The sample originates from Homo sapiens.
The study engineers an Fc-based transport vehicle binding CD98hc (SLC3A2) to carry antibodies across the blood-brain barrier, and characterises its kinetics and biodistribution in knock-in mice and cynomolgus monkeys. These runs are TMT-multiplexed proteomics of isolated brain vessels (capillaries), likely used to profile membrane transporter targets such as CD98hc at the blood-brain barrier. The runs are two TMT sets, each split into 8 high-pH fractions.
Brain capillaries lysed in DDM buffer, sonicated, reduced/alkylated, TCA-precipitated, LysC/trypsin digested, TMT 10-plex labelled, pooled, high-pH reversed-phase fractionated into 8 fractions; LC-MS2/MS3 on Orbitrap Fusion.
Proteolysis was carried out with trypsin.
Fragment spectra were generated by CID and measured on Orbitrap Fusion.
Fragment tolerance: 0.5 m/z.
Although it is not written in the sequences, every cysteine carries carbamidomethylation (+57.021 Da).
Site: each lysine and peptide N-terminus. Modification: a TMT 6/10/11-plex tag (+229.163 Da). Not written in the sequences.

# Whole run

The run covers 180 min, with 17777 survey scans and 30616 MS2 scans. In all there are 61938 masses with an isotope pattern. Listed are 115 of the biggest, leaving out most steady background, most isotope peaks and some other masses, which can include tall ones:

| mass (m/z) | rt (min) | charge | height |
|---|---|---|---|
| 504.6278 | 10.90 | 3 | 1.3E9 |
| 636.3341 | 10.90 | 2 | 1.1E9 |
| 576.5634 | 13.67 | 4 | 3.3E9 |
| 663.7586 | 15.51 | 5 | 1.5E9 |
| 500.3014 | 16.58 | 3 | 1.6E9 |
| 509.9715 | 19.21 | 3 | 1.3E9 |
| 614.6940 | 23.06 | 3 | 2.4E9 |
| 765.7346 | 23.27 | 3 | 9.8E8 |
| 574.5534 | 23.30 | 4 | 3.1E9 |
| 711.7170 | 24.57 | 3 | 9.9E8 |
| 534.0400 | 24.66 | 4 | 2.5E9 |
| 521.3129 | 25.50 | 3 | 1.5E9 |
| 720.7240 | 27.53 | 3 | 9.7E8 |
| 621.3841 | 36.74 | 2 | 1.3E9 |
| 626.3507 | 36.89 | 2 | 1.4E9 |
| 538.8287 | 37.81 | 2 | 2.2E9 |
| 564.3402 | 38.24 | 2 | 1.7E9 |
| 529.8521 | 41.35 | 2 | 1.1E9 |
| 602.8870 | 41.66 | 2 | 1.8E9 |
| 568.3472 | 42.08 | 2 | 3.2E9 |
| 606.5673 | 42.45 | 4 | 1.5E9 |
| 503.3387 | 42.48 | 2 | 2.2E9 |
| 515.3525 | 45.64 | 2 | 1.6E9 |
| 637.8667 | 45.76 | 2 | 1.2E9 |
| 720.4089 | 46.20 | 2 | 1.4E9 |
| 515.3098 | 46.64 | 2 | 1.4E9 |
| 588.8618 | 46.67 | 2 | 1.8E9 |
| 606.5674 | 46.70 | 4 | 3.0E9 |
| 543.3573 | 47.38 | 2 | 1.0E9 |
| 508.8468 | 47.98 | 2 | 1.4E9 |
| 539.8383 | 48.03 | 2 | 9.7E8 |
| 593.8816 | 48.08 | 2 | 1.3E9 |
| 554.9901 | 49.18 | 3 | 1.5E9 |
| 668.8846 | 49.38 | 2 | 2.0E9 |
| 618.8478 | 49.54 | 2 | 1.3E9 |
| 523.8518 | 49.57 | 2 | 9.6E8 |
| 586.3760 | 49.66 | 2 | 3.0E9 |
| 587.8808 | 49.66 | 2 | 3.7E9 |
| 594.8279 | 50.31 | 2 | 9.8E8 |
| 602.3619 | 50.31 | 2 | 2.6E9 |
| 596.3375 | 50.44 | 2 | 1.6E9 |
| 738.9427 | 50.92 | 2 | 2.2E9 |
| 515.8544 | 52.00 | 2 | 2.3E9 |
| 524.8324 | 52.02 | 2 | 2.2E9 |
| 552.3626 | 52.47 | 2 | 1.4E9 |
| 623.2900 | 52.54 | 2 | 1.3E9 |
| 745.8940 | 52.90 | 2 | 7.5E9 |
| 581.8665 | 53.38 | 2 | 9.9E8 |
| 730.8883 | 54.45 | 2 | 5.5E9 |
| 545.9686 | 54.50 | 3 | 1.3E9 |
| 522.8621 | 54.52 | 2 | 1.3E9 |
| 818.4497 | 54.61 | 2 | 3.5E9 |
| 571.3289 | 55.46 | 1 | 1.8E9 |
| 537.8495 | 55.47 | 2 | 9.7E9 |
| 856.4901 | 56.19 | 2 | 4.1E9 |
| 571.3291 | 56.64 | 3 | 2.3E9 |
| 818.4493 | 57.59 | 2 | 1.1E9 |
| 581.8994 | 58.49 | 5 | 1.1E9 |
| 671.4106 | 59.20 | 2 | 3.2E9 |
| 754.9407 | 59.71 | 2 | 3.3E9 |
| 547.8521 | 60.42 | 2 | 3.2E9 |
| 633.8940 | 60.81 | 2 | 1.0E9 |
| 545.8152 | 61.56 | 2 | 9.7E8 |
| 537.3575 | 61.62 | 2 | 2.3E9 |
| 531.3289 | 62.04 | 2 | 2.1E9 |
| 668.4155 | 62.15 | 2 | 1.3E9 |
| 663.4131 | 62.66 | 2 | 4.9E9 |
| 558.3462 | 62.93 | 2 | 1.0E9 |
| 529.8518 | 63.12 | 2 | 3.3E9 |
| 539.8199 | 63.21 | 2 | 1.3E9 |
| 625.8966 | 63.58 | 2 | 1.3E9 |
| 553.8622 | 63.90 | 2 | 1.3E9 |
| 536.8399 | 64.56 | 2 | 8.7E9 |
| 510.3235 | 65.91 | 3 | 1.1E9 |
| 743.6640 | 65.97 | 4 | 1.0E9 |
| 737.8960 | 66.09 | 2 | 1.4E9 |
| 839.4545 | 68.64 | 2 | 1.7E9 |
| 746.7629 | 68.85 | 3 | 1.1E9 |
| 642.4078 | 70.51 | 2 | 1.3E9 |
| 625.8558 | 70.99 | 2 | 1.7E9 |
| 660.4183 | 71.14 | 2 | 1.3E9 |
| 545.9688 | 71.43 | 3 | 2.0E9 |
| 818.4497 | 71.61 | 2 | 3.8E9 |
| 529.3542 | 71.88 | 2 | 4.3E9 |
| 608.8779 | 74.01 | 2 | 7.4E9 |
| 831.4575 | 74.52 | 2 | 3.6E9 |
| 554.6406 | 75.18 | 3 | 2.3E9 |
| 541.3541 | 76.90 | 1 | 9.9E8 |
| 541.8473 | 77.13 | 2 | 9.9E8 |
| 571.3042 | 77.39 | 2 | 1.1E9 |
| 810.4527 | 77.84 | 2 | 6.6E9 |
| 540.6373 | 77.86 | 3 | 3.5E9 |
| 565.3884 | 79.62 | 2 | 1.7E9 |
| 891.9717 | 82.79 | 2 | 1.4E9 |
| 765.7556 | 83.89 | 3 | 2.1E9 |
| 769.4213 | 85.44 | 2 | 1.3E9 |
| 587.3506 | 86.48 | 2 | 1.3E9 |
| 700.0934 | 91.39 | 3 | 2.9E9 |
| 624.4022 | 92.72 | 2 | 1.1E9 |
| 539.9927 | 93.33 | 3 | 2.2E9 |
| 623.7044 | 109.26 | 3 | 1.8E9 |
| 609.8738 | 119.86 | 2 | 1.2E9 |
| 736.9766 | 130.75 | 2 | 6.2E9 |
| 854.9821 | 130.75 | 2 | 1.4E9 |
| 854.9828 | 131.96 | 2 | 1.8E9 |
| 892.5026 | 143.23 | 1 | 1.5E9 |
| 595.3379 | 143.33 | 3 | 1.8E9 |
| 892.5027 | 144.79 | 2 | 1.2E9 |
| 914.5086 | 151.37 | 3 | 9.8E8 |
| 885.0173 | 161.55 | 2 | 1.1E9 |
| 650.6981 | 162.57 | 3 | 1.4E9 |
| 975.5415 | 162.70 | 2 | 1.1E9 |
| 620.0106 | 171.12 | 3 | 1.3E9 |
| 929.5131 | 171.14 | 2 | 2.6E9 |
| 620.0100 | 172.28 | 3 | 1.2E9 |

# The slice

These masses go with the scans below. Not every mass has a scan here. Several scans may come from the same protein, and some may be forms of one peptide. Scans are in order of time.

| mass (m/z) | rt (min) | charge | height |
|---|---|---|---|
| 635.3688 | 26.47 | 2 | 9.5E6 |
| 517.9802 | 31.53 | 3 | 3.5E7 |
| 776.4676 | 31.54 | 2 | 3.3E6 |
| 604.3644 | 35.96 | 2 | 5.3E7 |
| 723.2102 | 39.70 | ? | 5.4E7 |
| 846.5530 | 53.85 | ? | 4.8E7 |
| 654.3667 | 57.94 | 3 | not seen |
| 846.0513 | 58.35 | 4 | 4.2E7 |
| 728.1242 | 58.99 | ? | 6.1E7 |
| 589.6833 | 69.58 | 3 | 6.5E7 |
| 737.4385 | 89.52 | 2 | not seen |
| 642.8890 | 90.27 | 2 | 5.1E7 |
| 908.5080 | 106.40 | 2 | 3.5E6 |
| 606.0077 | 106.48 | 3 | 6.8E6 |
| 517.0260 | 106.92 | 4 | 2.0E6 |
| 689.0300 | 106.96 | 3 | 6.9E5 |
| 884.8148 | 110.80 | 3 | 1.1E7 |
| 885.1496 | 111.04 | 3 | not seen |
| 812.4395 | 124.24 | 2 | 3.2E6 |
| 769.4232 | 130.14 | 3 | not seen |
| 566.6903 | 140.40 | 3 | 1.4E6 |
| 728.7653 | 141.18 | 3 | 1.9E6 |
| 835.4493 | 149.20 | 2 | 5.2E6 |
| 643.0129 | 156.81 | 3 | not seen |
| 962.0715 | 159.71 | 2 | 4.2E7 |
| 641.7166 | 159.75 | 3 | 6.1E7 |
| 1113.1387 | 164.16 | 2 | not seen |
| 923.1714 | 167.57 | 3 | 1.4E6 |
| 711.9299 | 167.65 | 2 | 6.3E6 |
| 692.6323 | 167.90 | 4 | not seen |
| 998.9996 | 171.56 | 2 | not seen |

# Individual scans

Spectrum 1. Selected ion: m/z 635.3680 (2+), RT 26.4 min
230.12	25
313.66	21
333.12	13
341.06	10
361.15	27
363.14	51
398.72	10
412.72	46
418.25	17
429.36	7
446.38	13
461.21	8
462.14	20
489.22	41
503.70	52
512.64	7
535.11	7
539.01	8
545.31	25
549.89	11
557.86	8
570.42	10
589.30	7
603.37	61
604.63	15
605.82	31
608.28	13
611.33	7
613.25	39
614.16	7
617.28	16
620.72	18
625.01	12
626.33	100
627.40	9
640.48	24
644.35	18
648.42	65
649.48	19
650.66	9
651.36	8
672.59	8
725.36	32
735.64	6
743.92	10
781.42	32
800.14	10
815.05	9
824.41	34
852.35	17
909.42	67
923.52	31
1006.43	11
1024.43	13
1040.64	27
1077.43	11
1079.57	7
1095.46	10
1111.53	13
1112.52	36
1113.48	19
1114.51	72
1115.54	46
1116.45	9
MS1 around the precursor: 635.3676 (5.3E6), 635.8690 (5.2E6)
Explained peaks: 545.31: y5 | 644.35: y6 | 781.42: y7 | 852.35: y8 | 909.42: y9 | 361.15: b1 | 418.25: b2 | 489.22: b3 | 725.36: b5 | 363.14: b5(2+) | 824.41: b6 | 412.72: b6(2+) | 923.52: b7 | 1024.43: b8 | 1095.46: b9 | 608.28: b4-H2O | 333.12: a1 | 461.21: a3 | 446.38: y4 or y9-H2O(2+)
Peptide: MGAHVVVTAR (almost certain)
From: 11-beta-hydroxysteroid dehydrogenase 1 (HSD11B1, P28845)

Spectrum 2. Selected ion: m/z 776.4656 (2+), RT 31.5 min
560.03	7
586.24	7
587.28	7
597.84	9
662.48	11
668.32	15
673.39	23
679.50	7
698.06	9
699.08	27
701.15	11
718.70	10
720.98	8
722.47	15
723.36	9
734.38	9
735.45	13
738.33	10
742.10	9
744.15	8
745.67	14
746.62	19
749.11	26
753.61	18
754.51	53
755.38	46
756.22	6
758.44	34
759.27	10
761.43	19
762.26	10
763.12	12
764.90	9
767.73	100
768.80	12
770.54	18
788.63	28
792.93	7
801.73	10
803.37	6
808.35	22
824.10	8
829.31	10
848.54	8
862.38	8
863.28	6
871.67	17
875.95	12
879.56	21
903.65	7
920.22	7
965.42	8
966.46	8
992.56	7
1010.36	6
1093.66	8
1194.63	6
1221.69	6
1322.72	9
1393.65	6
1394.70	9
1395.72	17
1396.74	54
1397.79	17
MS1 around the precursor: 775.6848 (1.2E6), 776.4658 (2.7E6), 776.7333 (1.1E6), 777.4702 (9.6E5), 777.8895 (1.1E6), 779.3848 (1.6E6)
Explained peaks: 673.39: y4 | 992.56: y6 | 1093.66: y7 | 1221.69: y8 | 879.56: b5 | 862.38: b5-NH3 | 767.73: prec-H2O(2+)
Peptide: TQTYRPLSK (almost certain)
From: Sorbin and SH3 domain-containing protein 2 (SORBS2, O94875)

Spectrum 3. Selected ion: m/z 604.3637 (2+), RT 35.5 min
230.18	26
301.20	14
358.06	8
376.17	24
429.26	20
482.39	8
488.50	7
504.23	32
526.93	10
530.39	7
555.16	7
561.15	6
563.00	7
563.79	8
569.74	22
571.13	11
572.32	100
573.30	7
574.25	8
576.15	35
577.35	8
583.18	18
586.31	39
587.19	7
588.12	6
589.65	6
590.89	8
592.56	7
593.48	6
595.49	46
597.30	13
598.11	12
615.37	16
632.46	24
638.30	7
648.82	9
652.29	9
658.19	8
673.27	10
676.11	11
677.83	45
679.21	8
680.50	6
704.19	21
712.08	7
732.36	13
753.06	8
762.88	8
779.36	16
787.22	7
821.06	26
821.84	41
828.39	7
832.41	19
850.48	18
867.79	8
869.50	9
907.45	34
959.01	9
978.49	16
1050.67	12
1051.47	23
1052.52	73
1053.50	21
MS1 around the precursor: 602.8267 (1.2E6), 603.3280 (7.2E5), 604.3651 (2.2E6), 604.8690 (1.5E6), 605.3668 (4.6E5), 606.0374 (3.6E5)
Explained peaks: 376.17: y1 | 504.23: y3 | 632.46: y4 | 779.36: y5 | 850.48: y6 | 907.45: y7 | 301.20: b1 | 576.15: b4 | 704.19: b5 | 832.41: b7 | 429.26: b3 or y2-H2O | 595.49: prec-H2O(2+) | 577.35: b4 isotope
Peptide: AGAFQGAK (almost certain)
From: Chondroadherin (CHAD, O15335)

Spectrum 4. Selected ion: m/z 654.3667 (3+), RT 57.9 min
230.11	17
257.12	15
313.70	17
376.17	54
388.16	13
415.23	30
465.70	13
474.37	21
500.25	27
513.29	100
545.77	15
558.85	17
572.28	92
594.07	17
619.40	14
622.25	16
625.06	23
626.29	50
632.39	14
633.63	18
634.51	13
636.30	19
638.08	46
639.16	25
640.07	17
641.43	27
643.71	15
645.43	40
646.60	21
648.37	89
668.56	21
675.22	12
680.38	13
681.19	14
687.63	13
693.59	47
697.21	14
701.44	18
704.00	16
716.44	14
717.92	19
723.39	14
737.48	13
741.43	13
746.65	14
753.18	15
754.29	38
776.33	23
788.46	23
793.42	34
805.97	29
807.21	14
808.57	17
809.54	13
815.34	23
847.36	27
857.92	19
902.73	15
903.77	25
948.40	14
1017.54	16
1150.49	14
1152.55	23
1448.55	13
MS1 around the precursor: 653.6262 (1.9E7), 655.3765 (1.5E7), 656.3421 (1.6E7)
Explained peaks: 376.17: y1 | 513.29: y2 | 257.12: y2(2+) | 626.29: y3 | 313.70: y3(2+) | 754.29: y4 | 643.71: y9(2+) | 388.16: b2 | 675.22: b5 | 776.33: b6 | 847.36: b7 | 948.40: b8 | 668.56: b11(2+) | 1448.55: b12 | 793.42: b13(2+) | 415.23: b7-H2O(2+) | 465.70: b8-H2O(2+) | 545.77: b9-H2O(2+) | 648.37: prec-H2O(3+)
Peptide: GTVTSTATCVQLHK (almost certain)
From: Disco-interacting protein 2 homolog A (DIP2A, Q14689)

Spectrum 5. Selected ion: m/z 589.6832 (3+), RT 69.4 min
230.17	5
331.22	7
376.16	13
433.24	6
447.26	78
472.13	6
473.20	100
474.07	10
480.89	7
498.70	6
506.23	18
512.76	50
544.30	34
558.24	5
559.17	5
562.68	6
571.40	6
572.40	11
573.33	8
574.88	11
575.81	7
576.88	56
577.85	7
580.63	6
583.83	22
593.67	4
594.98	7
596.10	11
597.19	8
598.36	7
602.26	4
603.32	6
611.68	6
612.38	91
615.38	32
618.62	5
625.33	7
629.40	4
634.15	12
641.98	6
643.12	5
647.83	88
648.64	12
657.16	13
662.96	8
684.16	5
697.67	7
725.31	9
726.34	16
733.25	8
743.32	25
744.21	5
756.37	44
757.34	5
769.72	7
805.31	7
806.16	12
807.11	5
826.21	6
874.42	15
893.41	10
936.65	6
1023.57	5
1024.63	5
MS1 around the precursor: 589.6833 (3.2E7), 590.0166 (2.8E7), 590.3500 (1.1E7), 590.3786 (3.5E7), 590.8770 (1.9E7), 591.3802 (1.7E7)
Explained peaks: 376.16: y1 | 473.20: y2 | 544.30: y3 | 615.38: y4 | 743.32: y5 | 874.42: y6 | 506.23: y7(2+) | 756.37: b6 | 893.41: b7 | 447.26: b7(2+) | 512.76: b8(2+) | 576.88: b9(2+) | 647.83: b11(2+) | 726.34: y5-NH3 | 612.38: y9(2+) or b10(2+) | 583.83: prec-H2O(3+) | 474.07: y2 isotope | 744.21: y5 isotope | 757.34: b6 isotope
Peptide: AVSGIVHMQAAPK (almost certain)
From: 11-beta-hydroxysteroid dehydrogenase 1 (HSD11B1, P28845)

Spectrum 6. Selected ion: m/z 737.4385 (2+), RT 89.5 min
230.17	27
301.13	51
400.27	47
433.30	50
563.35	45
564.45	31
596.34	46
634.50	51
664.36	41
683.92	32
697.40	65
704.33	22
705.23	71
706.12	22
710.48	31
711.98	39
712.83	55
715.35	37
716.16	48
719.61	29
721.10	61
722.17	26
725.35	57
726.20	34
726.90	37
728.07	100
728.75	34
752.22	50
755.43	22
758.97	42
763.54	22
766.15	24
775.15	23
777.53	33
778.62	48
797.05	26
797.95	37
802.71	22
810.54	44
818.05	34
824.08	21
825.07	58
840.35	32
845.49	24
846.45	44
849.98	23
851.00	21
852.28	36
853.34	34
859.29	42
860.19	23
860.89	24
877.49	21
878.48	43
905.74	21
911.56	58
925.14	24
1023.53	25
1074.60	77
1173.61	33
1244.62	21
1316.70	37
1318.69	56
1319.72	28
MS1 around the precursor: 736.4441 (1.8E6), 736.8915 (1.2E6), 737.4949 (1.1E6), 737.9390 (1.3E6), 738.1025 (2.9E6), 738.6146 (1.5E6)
Explained peaks: 433.30: y2 | 596.34: y3 | 697.40: y4 | 810.54: y5 | 911.56: y6 | 1074.60: y7 | 1173.61: y8 | 301.13: b1 | 400.27: b2 | 563.35: b3 | 664.36: b4 | 777.53: b5 | 878.48: b6 | 1023.53: b7-H2O | 728.75: prec-H2O(2+)
Peptide: AVYTLTYGK (almost certain)
From: Disco-interacting protein 2 homolog A (DIP2A, Q14689)

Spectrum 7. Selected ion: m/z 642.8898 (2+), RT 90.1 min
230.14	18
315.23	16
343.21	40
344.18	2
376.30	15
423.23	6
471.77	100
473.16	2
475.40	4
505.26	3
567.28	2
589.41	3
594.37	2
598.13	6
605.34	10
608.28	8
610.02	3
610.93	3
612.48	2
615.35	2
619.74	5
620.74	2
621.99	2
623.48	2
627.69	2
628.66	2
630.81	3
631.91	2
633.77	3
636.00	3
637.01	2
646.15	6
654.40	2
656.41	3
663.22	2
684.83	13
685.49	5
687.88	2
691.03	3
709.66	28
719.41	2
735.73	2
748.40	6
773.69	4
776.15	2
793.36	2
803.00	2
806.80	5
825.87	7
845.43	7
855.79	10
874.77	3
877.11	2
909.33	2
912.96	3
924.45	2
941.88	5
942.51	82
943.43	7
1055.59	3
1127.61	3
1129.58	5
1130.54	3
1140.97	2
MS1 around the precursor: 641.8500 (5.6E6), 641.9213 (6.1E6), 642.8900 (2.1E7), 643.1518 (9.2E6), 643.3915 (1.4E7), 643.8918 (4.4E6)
Explained peaks: 376.30: y1 | 505.26: y2 | 748.40: y4 | 845.43: y5 | 942.51: y6 | 471.77: y6(2+) | 343.21: b1 | 594.37: b4 | 924.45: y6-H2O | 315.23: a1 | 943.43: y6 isotope
Peptide: LPPGWEK (almost certain)
From: E3 ubiquitin-protein ligase Itchy homolog (ITCH, Q96J02) (or a close relative)

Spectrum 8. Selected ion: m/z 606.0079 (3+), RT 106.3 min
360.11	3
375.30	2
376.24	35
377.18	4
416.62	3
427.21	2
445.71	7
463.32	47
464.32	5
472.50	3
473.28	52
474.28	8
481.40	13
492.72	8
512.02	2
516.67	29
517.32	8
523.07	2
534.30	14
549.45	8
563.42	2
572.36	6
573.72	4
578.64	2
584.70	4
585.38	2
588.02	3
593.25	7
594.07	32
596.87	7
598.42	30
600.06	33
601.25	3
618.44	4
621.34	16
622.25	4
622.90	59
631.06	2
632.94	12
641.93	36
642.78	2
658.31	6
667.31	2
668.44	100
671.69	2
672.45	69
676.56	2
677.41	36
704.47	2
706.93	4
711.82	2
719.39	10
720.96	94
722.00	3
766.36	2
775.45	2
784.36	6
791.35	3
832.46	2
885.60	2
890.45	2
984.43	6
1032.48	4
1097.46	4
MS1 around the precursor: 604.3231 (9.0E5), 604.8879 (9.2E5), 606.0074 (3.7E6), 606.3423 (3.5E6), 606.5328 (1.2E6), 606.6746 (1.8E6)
Explained peaks: 376.24: y1 | 463.32: y2 | 534.30: y3 | 621.34: y4 | 784.36: y5 | 791.35: b5 | 890.45: b6 | 445.71: b6(2+) | 481.40: b7(2+) | 1032.48: b8 | 516.67: b8(2+) | 598.42: b9(2+) | 641.93: b10(2+) | 677.41: b11(2+) | 720.96: b12(2+) | 632.94: b10-H2O(2+) | 668.44: b11-H2O(2+) | 600.06: prec-H2O(3+) | 377.18: y1 isotope | 464.32: y2 isotope | 622.25: y4 isotope
Peptide: VAYPMVAAYSASK (almost certain)
From: 11-beta-hydroxysteroid dehydrogenase 1 (HSD11B1, P28845)

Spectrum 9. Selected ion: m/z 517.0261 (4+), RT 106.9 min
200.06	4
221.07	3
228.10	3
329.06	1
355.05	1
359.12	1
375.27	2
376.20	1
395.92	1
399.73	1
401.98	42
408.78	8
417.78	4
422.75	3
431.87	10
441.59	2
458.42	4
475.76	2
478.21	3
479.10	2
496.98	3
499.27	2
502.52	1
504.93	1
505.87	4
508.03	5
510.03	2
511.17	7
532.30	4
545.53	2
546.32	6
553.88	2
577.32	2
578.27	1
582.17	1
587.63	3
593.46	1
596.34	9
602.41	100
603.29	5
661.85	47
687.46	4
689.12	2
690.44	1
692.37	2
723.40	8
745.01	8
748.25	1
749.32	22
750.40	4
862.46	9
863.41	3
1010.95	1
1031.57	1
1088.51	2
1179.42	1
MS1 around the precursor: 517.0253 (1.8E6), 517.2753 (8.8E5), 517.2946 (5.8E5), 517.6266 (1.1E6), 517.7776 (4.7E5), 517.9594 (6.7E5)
Explained peaks: 553.88: y8(2+) | 602.41: y9(2+) | 401.98: y9(3+) | 687.46: y11(2+) | 745.01: y12(2+) | 496.98: y12(3+) | 478.21: b2 | 577.32: b3 | 749.32: b5 | 862.46: b6 | 431.87: b6(2+) | 578.27: b3 isotope | 750.40: b5 isotope | 863.41: b6 isotope
Peptide: FTVDGIPYFVDHNRR (highly likely)
From: E3 ubiquitin-protein ligase Itchy homolog (ITCH, Q96J02)

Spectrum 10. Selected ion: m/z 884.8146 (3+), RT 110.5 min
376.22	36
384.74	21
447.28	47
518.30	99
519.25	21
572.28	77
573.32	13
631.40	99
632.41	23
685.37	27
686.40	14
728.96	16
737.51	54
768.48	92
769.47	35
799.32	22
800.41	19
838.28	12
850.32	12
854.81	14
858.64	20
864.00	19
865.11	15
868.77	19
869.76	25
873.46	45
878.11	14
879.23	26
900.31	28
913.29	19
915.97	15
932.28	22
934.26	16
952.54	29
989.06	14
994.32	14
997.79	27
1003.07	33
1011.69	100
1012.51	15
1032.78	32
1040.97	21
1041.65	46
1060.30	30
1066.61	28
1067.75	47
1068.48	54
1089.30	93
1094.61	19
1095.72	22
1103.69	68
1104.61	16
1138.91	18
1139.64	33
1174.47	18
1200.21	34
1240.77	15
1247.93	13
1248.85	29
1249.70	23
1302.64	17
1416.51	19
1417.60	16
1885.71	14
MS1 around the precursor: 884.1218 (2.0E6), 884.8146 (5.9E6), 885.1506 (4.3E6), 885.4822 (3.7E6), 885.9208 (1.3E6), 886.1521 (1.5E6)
Explained peaks: 376.22: y1 | 447.28: y2 | 518.30: y3 | 631.40: y4 | 768.48: y5 | 384.74: y5(2+) | 952.54: y7 | 1066.61: y8 | 1040.97: y17(2+) | 572.28: b4 | 685.37: b5 | 799.32: b6 | 900.31: b7 | 1174.47: b9 | 1302.64: b10 | 1416.51: b11 | 737.51: b12(2+) | 1011.69: b17(2+) | 1068.48: b18(2+) | 1103.69: b19(2+) | 1138.91: b20(2+) | 1094.61: b19-H2O(2+) | 519.25: y3 isotope | 573.32: b4 isotope | 632.41: y4 isotope | 686.40: b5 isotope | 769.47: y5 isotope | 1417.60: b11 isotope
Peptide: GGIDINTCNQNGLNALHLAAK (almost certain)
From: Ankyrin-2 (ANK2, Q01484)

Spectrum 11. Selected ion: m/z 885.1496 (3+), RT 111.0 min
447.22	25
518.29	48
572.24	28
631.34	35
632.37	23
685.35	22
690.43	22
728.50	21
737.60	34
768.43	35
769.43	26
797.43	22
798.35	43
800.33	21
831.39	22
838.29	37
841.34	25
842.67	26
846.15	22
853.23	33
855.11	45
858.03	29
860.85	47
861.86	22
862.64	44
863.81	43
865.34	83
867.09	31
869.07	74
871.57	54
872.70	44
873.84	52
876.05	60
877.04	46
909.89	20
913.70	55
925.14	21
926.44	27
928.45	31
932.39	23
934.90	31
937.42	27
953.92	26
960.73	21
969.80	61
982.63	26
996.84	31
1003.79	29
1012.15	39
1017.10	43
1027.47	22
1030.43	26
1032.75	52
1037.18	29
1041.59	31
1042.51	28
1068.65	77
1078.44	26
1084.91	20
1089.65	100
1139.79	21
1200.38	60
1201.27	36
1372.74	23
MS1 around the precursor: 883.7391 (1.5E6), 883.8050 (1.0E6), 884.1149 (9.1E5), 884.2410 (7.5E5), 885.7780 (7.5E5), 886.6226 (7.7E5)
Explained peaks: 447.22: y2 | 518.29: y3 | 631.34: y4 | 768.43: y5 | 797.43: y13(2+) | 928.45: y15(2+) | 1041.59: y17(2+) | 572.24: b4 | 685.35: b5 | 737.60: b12(2+) | 1012.15: b17(2+) | 1068.65: b18(2+) | 1139.79: b20(2+)
Peptide: GGIDINTCNQN[Deamidated]GLNALHLAAK (about even) / GGIDIN[Deamidated]TCNQNGLNALHLAAK (less likely) / GGIDINTCNQ[Deamidated]NGLNALHLAAK (less likely) / GGIDINTCNQNGLN[Deamidated]ALHLAAK (less likely)
From: Ankyrin-2 (ANK2, Q01484), if the peptide is right

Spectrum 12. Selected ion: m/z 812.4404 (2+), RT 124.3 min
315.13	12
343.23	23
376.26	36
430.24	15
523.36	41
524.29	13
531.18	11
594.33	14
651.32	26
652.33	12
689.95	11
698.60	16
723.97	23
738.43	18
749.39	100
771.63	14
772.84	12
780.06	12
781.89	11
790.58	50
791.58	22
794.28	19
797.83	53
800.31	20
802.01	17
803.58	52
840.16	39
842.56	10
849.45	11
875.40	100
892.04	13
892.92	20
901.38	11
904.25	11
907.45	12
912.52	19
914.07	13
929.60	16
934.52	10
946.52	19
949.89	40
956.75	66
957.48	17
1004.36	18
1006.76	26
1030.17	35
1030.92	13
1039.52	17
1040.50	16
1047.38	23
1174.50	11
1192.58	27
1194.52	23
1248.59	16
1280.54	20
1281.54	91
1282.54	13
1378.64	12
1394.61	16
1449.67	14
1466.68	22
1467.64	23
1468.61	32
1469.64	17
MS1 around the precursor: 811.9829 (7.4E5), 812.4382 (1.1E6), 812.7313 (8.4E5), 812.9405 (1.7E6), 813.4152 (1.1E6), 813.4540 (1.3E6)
Explained peaks: 875.40: y7 | 1047.38: y9 | 1194.52: y10 | 1281.54: y11 | 343.23: b1 | 430.24: b2 | 749.39: b5 | 1192.58: b9 | 1378.64: b10 | 1449.67: b11 | 1174.50: b9-H2O | 315.13: a1 | 803.58: prec-H2O(2+) | 1282.54: y11 isotope
Peptide: LSFGDTQTIWAR (more likely than not)
From: Disco-interacting protein 2 homolog A (DIP2A, Q14689) (or a close relative), if the peptide is right

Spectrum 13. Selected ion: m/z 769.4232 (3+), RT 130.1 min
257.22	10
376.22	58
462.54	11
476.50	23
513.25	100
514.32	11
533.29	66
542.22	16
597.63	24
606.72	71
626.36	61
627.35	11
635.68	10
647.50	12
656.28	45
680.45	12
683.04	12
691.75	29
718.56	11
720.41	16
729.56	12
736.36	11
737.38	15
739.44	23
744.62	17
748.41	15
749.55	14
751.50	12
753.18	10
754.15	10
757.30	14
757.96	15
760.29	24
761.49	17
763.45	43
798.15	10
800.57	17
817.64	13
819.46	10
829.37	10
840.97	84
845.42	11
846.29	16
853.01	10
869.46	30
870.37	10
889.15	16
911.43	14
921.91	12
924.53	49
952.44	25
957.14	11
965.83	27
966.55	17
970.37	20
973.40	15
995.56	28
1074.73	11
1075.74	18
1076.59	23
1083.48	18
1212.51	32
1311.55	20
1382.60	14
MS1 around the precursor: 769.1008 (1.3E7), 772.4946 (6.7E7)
Explained peaks: 376.22: y1 | 513.25: y2 | 257.22: y2(2+) | 626.36: y3 | 739.44: y4 | 924.53: y6 | 995.56: y7 | 921.91: y15(2+) | 970.37: b7 | 1083.48: b8 | 542.22: b8(2+) | 1212.51: b9 | 606.72: b9(2+) | 1311.55: b10 | 656.28: b10(2+) | 1382.60: b11 | 691.75: b11(2+) | 720.41: b12(2+) | 840.97: b14(2+) | 965.83: b16(2+) | 952.44: b7-H2O | 647.50: b10-H2O(2+) | 957.14: b16-H2O(2+) | 869.46: b6 or y14-H2O(2+) | 763.45: prec-H2O(3+) | 514.32: y2 isotope | 627.35: y3 isotope
Peptide: SFSCSATLEVAGQLIHK (almost certain)
From: Intercellular adhesion molecule 1 (ICAM1, P05362)

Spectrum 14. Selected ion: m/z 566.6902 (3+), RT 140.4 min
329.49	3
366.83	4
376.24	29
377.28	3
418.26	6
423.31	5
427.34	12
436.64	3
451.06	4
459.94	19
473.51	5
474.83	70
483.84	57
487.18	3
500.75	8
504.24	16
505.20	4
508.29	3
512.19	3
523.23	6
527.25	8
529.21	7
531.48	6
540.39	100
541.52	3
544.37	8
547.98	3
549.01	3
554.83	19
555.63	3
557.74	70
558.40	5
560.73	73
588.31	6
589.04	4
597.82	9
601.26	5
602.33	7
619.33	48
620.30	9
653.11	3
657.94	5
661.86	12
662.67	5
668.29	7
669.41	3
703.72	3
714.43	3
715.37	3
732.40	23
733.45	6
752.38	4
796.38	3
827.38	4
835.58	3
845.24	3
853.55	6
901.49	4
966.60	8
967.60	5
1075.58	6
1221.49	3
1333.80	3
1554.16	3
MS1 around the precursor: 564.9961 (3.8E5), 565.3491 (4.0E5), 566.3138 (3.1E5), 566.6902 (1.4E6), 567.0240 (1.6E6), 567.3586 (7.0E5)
Explained peaks: 376.24: y1 | 504.24: y2 | 619.33: y3 | 732.40: y4 | 366.83: y4(2+) | 423.31: y5(2+) | 527.25: b3 | 752.38: b5 | 853.55: b6 | 427.34: b6(2+) | 966.60: b7 | 483.84: b7(2+) | 540.39: b8(2+) | 597.82: b9(2+) | 661.86: b10(2+) | 601.26: y3-H2O | 602.33: y3-NH3 | 714.43: y4-H2O | 715.37: y4-NH3 | 835.58: b6-H2O | 418.26: b6-H2O(2+) | 474.83: b7-H2O(2+) | 560.73: prec-H2O(3+) | 377.28: y1 isotope | 505.20: y2 isotope | 620.30: y3 isotope | 733.45: y4 isotope | 967.60: b7 isotope
Peptide: ALLPQTLLDQK (almost certain)
From: Sulfotransferase 1A1 (SULT1A1, P50225) (or a close relative)

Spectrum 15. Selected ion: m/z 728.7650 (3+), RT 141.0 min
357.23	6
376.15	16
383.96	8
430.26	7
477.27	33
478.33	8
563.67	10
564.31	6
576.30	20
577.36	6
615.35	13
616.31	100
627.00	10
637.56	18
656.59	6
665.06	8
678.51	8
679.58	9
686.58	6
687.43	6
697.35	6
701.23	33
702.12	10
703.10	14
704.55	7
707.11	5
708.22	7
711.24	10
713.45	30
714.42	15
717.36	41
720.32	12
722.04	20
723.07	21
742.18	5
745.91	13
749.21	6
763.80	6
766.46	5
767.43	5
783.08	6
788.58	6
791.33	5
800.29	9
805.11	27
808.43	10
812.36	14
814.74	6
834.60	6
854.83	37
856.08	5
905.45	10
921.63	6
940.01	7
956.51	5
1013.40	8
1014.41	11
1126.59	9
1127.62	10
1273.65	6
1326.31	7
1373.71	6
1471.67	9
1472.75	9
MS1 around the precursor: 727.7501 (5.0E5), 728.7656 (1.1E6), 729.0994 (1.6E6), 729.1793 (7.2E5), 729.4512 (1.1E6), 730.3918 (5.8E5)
Explained peaks: 376.15: y1 | 477.27: y2 | 576.30: y3 | 713.45: y4 | 357.23: y4(2+) | 812.36: y5 | 615.35: y9(2+) | 679.58: y10(2+) | 921.63: y15(2+) | 956.51: b7 | 1013.40: b8 | 1126.59: b9 | 563.67: b9(2+) | 1273.65: b10 | 637.56: b10(2+) | 1471.67: b12 | 805.11: b13(2+) | 854.83: b14(2+) | 905.45: b15(2+) | 723.07: prec-H2O(3+) | 478.33: y2 isotope | 714.42: y4 isotope | 1472.75: b12 isotope
Peptide: IALGNEEGLFVVHVTK (almost certain)
From: Serine/threonine-protein kinase MRCK alpha (CDC42BPA, Q5VT25)

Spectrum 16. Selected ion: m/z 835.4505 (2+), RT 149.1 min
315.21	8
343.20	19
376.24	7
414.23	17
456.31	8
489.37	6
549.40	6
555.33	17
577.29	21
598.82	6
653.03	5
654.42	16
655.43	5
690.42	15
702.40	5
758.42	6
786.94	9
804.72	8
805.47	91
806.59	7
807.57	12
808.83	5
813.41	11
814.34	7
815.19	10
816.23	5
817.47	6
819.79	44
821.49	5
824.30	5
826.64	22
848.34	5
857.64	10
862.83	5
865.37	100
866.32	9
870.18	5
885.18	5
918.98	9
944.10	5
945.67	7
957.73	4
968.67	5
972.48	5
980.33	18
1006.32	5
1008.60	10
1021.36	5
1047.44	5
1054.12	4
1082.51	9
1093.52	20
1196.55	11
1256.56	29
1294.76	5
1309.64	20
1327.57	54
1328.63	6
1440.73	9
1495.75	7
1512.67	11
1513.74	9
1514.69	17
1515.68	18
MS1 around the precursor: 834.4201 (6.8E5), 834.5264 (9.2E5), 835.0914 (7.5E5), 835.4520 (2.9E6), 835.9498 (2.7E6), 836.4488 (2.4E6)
Explained peaks: 702.40: y5 | 865.37: y6 | 980.33: y7 | 1093.52: y8 | 1256.56: y9 | 1327.57: y10 | 343.20: b1 | 414.23: b2 | 577.29: b3 | 690.42: b4 | 805.47: b5 | 1082.51: b7 | 1196.55: b8 | 1309.64: b9 | 1495.75: b10 | 456.31: y3-H2O | 848.34: y6-NH3 | 315.21: a1 | 549.40: a3 | 826.64: prec-H2O(2+) | 806.59: b5 isotope | 866.32: y6 isotope | 1328.63: y10 isotope
Peptide: IAYLDYNNLWR (almost certain)
From: Amine oxidase [flavin-containing] A (MAOA, P21397)

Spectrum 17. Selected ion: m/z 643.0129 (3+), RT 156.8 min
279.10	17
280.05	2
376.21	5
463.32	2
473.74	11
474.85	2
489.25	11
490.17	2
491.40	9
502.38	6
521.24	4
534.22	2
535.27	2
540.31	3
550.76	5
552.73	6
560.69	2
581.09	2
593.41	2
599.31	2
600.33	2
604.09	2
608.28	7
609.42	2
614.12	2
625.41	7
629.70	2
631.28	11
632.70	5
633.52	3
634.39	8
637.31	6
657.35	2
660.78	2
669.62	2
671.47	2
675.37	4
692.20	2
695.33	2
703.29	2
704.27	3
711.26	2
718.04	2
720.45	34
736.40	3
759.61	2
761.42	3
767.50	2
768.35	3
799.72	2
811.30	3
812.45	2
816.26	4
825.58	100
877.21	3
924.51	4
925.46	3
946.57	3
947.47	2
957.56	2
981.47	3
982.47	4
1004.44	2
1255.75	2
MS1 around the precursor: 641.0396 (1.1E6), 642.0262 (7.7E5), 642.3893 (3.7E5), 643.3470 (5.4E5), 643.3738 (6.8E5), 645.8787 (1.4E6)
Explained peaks: 521.24: y4 | 608.28: y5 | 736.40: y6 | 946.57: y8 | 473.74: y8(2+) | 502.38: y9(2+) | 540.31: b2 | 811.30: b5 | 924.51: b6 | 981.47: b7 | 491.40: b7(2+) | 609.42: y5 isotope | 947.47: y8 isotope
Peptide: YFAEALGPLQSFQAR (highly likely)
From: Sulfotransferase 1A1 (SULT1A1, P50225) (or a close relative)

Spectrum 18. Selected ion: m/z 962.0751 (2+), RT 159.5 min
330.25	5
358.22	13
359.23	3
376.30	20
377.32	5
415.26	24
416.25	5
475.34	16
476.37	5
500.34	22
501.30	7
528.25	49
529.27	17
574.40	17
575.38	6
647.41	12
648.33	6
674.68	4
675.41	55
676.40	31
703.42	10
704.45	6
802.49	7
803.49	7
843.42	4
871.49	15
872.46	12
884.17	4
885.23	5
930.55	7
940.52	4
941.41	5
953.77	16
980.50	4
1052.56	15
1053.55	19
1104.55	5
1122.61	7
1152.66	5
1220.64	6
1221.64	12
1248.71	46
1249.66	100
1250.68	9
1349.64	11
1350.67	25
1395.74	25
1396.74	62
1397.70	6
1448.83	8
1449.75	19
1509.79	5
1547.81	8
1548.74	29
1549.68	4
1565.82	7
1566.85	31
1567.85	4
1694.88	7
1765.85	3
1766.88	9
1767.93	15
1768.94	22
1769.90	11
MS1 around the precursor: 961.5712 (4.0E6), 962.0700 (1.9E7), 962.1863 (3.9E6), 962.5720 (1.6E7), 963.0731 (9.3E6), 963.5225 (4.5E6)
Explained peaks: 376.30: y1 | 475.34: y2 | 574.40: y3 | 703.42: y4 | 802.49: y5 | 1052.56: y7 | 1248.71: y9 | 1395.74: y10 | 1565.82: y12 | 358.22: b1 | 415.26: b2 | 528.25: b3 | 675.41: b4 | 871.49: b6 | 1220.64: b9 | 1349.64: b10 | 1448.83: b11 | 1547.81: b12 | 940.52: b7-H2O | 941.41: b7-NH3 | 1104.55: b8-NH3 | 330.25: a1 | 500.34: a3 | 647.41: a4 | 843.42: a6 | 930.55: a7 | 377.32: y1 isotope | 416.25: b2 isotope | 476.37: y2 isotope | 529.27: b3 isotope | 575.38: y3 isotope | 676.40: b4 isotope | 704.45: y4 isotope
Peptide: QGIFPVSYVEVVK (almost certain)
From: Sorbin and SH3 domain-containing protein 2 (SORBS2, O94875)

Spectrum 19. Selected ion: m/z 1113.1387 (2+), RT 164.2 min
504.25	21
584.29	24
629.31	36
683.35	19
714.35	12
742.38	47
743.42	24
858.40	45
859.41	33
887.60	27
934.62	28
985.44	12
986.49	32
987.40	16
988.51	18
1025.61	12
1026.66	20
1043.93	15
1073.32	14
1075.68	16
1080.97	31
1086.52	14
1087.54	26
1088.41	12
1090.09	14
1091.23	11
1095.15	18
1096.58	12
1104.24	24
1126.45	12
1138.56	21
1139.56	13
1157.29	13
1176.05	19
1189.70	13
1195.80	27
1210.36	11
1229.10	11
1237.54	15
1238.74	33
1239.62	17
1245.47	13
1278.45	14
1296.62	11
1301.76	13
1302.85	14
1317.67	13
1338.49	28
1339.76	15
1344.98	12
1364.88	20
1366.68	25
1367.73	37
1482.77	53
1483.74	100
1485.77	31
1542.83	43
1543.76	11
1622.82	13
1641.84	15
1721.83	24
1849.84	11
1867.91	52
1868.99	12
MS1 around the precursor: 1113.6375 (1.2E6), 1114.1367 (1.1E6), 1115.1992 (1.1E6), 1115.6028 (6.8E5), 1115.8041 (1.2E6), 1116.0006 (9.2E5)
Explained peaks: 504.25: y3 | 887.60: y7 | 986.49: y8 | 1317.67: y11 | 1485.77: y13 | 1542.83: y14 | 1641.84: y15 | 1867.91: y17 | 934.62: y17(2+) | 584.29: b3 | 683.35: b4 | 1126.45: b9 | 1239.62: b10 | 1338.49: b11 | 1622.82: b14 | 1721.83: b15 | 1849.84: b17 | 1104.24: prec-H2O(2+) | 987.40: y8 isotope | 1543.76: y14 isotope | 1868.99: y17 isotope
Peptide: QPEVGPASMIVGNLVAGK (almost certain)
From: Disco-interacting protein 2 homolog A (DIP2A, Q14689)

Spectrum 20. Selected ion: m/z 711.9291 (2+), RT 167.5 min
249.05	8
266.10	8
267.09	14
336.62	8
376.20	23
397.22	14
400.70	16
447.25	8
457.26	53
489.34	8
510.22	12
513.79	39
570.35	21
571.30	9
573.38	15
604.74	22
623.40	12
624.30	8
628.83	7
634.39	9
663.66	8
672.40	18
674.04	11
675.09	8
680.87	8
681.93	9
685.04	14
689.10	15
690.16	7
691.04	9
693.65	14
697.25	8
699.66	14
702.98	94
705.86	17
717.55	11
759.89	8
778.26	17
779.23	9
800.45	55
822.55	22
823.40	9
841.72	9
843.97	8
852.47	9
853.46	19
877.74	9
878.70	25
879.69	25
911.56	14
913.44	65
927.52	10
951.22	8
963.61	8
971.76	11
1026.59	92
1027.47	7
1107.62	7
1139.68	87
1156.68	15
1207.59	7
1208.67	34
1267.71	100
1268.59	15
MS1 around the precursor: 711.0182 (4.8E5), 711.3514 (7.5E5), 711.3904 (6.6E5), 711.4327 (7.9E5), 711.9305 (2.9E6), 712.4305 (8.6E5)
Explained peaks: 397.22: y3 | 510.22: y4 | 623.40: y5 | 376.20: y6(2+) | 963.61: y8 | 573.38: b3 | 672.40: b4 | 800.45: b5 | 913.44: b6 | 1026.59: b7 | 1139.68: b8 | 1267.71: b9 | 266.10: y2-H2O | 267.09: y2-NH3 | 702.98: prec-H2O(2+) | 1027.47: b7 isotope | 1268.59: b9 isotope
Peptide: TEIVQLLLQH (almost certain)
From: Ankyrin-2 (ANK2, Q01484)

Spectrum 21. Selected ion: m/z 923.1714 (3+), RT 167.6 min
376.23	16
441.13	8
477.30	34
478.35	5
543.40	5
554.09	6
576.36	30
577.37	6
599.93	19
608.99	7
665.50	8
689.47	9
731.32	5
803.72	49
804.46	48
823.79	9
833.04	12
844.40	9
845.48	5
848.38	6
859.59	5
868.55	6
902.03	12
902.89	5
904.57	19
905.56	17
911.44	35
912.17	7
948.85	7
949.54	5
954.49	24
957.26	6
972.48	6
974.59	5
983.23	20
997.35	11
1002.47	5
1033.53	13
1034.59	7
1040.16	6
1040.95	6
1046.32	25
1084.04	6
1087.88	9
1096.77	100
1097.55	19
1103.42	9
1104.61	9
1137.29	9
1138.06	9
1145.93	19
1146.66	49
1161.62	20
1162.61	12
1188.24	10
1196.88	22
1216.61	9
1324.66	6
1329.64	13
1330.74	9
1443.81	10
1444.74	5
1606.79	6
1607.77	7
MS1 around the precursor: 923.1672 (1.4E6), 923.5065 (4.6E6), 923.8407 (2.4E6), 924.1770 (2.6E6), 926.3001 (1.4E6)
Explained peaks: 376.23: y1 | 477.30: y2 | 576.36: y3 | 689.47: y4 | 904.57: y6 | 1033.53: y7 | 1104.61: y8 | 1161.62: y9 | 1324.66: y10 | 833.04: y13(2+) | 731.32: b4 | 844.40: b5 | 1002.47: b7 | 1103.42: b8 | 1216.61: b9 | 1329.64: b10 | 665.50: b10(2+) | 1443.81: b11 | 1606.79: b12 | 983.23: b16(2+) | 1040.16: b17(2+) | 1096.77: b18(2+) | 1145.93: b19(2+) | 1196.88: b20(2+) | 1137.29: b19-H2O(2+) | 803.72: b12(2+) or y5 | 478.35: y2 isotope | 577.37: y3 isotope | 845.48: b5 isotope | 1034.59: y7 isotope | 1162.61: y9 isotope | 1330.74: b10 isotope | 1444.74: b11 isotope | 1607.77: b12 isotope
Peptide: NQMQIASTLLNYGAETNIVTK (almost certain)
From: Ankyrin-2 (ANK2, Q01484)

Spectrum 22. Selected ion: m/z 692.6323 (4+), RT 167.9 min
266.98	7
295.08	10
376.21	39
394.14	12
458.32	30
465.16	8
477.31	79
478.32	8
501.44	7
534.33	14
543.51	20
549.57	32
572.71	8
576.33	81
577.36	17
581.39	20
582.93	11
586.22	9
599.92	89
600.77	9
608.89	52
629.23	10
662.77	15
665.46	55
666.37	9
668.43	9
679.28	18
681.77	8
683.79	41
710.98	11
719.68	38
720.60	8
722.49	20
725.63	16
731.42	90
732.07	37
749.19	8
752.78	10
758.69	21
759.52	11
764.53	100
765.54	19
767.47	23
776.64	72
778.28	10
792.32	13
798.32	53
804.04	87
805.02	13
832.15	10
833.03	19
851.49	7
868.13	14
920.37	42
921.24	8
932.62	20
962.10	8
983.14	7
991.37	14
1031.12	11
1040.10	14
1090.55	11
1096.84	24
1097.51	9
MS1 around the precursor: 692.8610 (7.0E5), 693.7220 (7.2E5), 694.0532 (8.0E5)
The same neutral mass as scan 21, in a different charge state and at about the same time. The peaks in common include scan 21's b4, b10(2+), b16(2+), b17(2+), b18(2+), y1, y2 and y3.
Explained peaks: 376.21: y1 | 477.31: y2 | 576.33: y3 | 581.39: y9(2+) | 662.77: y10(2+) | 719.68: y11(2+) | 776.64: y12(2+) | 731.42: b4 | 665.46: b10(2+) | 722.49: b11(2+) | 804.04: b12(2+) | 868.13: b14(2+) | 932.62: b15(2+) | 983.14: b16(2+) | 1040.10: b17(2+) | 1096.84: b18(2+) | 586.22: b3-NH3 | 1031.12: b17-H2O(2+) | 478.32: y2 isotope | 577.36: y3 isotope
Peptide: NQMQIASTLLNYGAETNIVTK (almost certain)
From: Ankyrin-2 (ANK2, Q01484)

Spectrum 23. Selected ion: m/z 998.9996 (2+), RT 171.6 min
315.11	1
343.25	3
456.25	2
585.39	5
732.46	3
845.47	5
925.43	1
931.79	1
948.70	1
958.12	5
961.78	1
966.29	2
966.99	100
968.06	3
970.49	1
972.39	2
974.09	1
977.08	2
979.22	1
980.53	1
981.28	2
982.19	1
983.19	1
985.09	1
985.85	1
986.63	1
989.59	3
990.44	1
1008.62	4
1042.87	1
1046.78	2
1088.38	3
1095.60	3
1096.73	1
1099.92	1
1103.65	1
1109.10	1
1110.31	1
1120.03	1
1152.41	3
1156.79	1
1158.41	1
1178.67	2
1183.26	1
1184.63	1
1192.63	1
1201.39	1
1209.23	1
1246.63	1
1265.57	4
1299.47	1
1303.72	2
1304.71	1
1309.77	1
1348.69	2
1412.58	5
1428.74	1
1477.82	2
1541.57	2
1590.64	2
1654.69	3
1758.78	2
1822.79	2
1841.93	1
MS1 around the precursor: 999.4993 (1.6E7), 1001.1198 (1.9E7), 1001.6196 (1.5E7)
Explained peaks: 1152.41: y9 | 1265.57: y10 | 1412.58: y11 | 1654.69: y13 | 343.25: b1 | 585.39: b3 | 732.46: b4 | 845.47: b5 | 1008.62: b6 | 1095.60: b7 | 1822.79: b13 | 1096.73: b7 isotope
Peptide: ILEFLYSTSYNM[Oxidation]DR (almost certain)
From: 11-beta-hydroxysteroid dehydrogenase 1 (HSD11B1, P28845)

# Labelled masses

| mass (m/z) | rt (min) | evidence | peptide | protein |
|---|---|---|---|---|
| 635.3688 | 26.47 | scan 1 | MGAHVVVTAR | HSD11B1 |
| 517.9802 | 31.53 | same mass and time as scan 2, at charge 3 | TQTYRPLSK | SORBS2 |
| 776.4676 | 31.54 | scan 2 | TQTYRPLSK | SORBS2 |
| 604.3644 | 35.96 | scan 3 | AGAFQGAK | CHAD |
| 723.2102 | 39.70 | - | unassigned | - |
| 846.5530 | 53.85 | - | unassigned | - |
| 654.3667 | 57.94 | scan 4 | GTVTSTATCVQLHK | DIP2A |
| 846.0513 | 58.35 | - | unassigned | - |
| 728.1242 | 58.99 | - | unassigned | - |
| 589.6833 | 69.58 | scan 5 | AVSGIVHMQAAPK | HSD11B1 |
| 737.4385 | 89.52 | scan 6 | AVYTLTYGK | DIP2A |
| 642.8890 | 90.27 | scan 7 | LPPGWEK | ITCH (or a close relative) |
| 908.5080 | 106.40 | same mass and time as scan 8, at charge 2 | VAYPMVAAYSASK | HSD11B1 |
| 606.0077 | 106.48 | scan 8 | VAYPMVAAYSASK | HSD11B1 |
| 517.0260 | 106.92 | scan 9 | FTVDGIPYFVDHNRR | ITCH |
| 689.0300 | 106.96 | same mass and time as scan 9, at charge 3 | FTVDGIPYFVDHNRR | ITCH |
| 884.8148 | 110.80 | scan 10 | GGIDINTCNQNGLNALHLAAK | ANK2 |
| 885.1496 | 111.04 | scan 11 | GGIDINTCNQN[Deamidated]GLNALHLAAK (only a guess) | ANK2, if the peptide is right |
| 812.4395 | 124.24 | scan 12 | LSFGDTQTIWAR (uncertain) | DIP2A (or a close relative), if the peptide is right |
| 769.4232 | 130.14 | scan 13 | SFSCSATLEVAGQLIHK | ICAM1 |
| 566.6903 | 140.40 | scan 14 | ALLPQTLLDQK | SULT1A1 (or a close relative) |
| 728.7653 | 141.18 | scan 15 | IALGNEEGLFVVHVTK | CDC42BPA |
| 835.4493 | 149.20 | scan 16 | IAYLDYNNLWR | MAOA |
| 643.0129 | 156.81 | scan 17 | YFAEALGPLQSFQAR | SULT1A1 (or a close relative) |
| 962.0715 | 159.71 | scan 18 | QGIFPVSYVEVVK | SORBS2 |
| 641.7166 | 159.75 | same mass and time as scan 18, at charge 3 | QGIFPVSYVEVVK | SORBS2 |
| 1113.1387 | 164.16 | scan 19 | QPEVGPASMIVGNLVAGK | DIP2A |
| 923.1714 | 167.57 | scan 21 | NQMQIASTLLNYGAETNIVTK | ANK2 |
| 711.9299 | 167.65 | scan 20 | TEIVQLLLQH | ANK2 |
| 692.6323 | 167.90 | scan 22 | NQMQIASTLLNYGAETNIVTK | ANK2 |
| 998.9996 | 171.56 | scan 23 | ILEFLYSTSYNM[Oxidation]DR | HSD11B1 |

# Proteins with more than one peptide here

- Scans 1, 5, 8 and 23: 4 peptides of 11-beta-hydroxysteroid dehydrogenase 1 (HSD11B1, P28845). These scans cover residues 57-66, 175-187, 226-238 and 275-288 of its 292 residues.
- Scans 2 and 18: 2 peptides of Sorbin and SH3 domain-containing protein 2 (SORBS2, O94875). These scans cover residues 143-151 and 986-998 of its 1100 residues.
- Scans 4, 6 and 19: 3 peptides of Disco-interacting protein 2 homolog A (DIP2A, Q14689). These scans cover residues 361-369, 945-962 and 1011-1024 of its 1571 residues. Scan 12 may belong here too.
- Scans 7 and 9: 2 peptides of E3 ubiquitin-protein ligase Itchy homolog (ITCH, Q96J02). These scans cover residues 440-446 and 488-502 of its 903 residues. 1 of the peptides could also come from a close relative.
- Scans 10, 20, 21 and 22: 3 peptides of Ankyrin-2 (ANK2, Q01484). These scans cover residues 53-73, 510-519 and 640-660 of its 3957 residues. Scan 11 may belong here too.
- Scans 14 and 17: 2 peptides of Sulfotransferase 1A1 (SULT1A1, P50225). These scans cover residues 23-37 and 112-122 of its 295 residues. Each could also come from a close relative.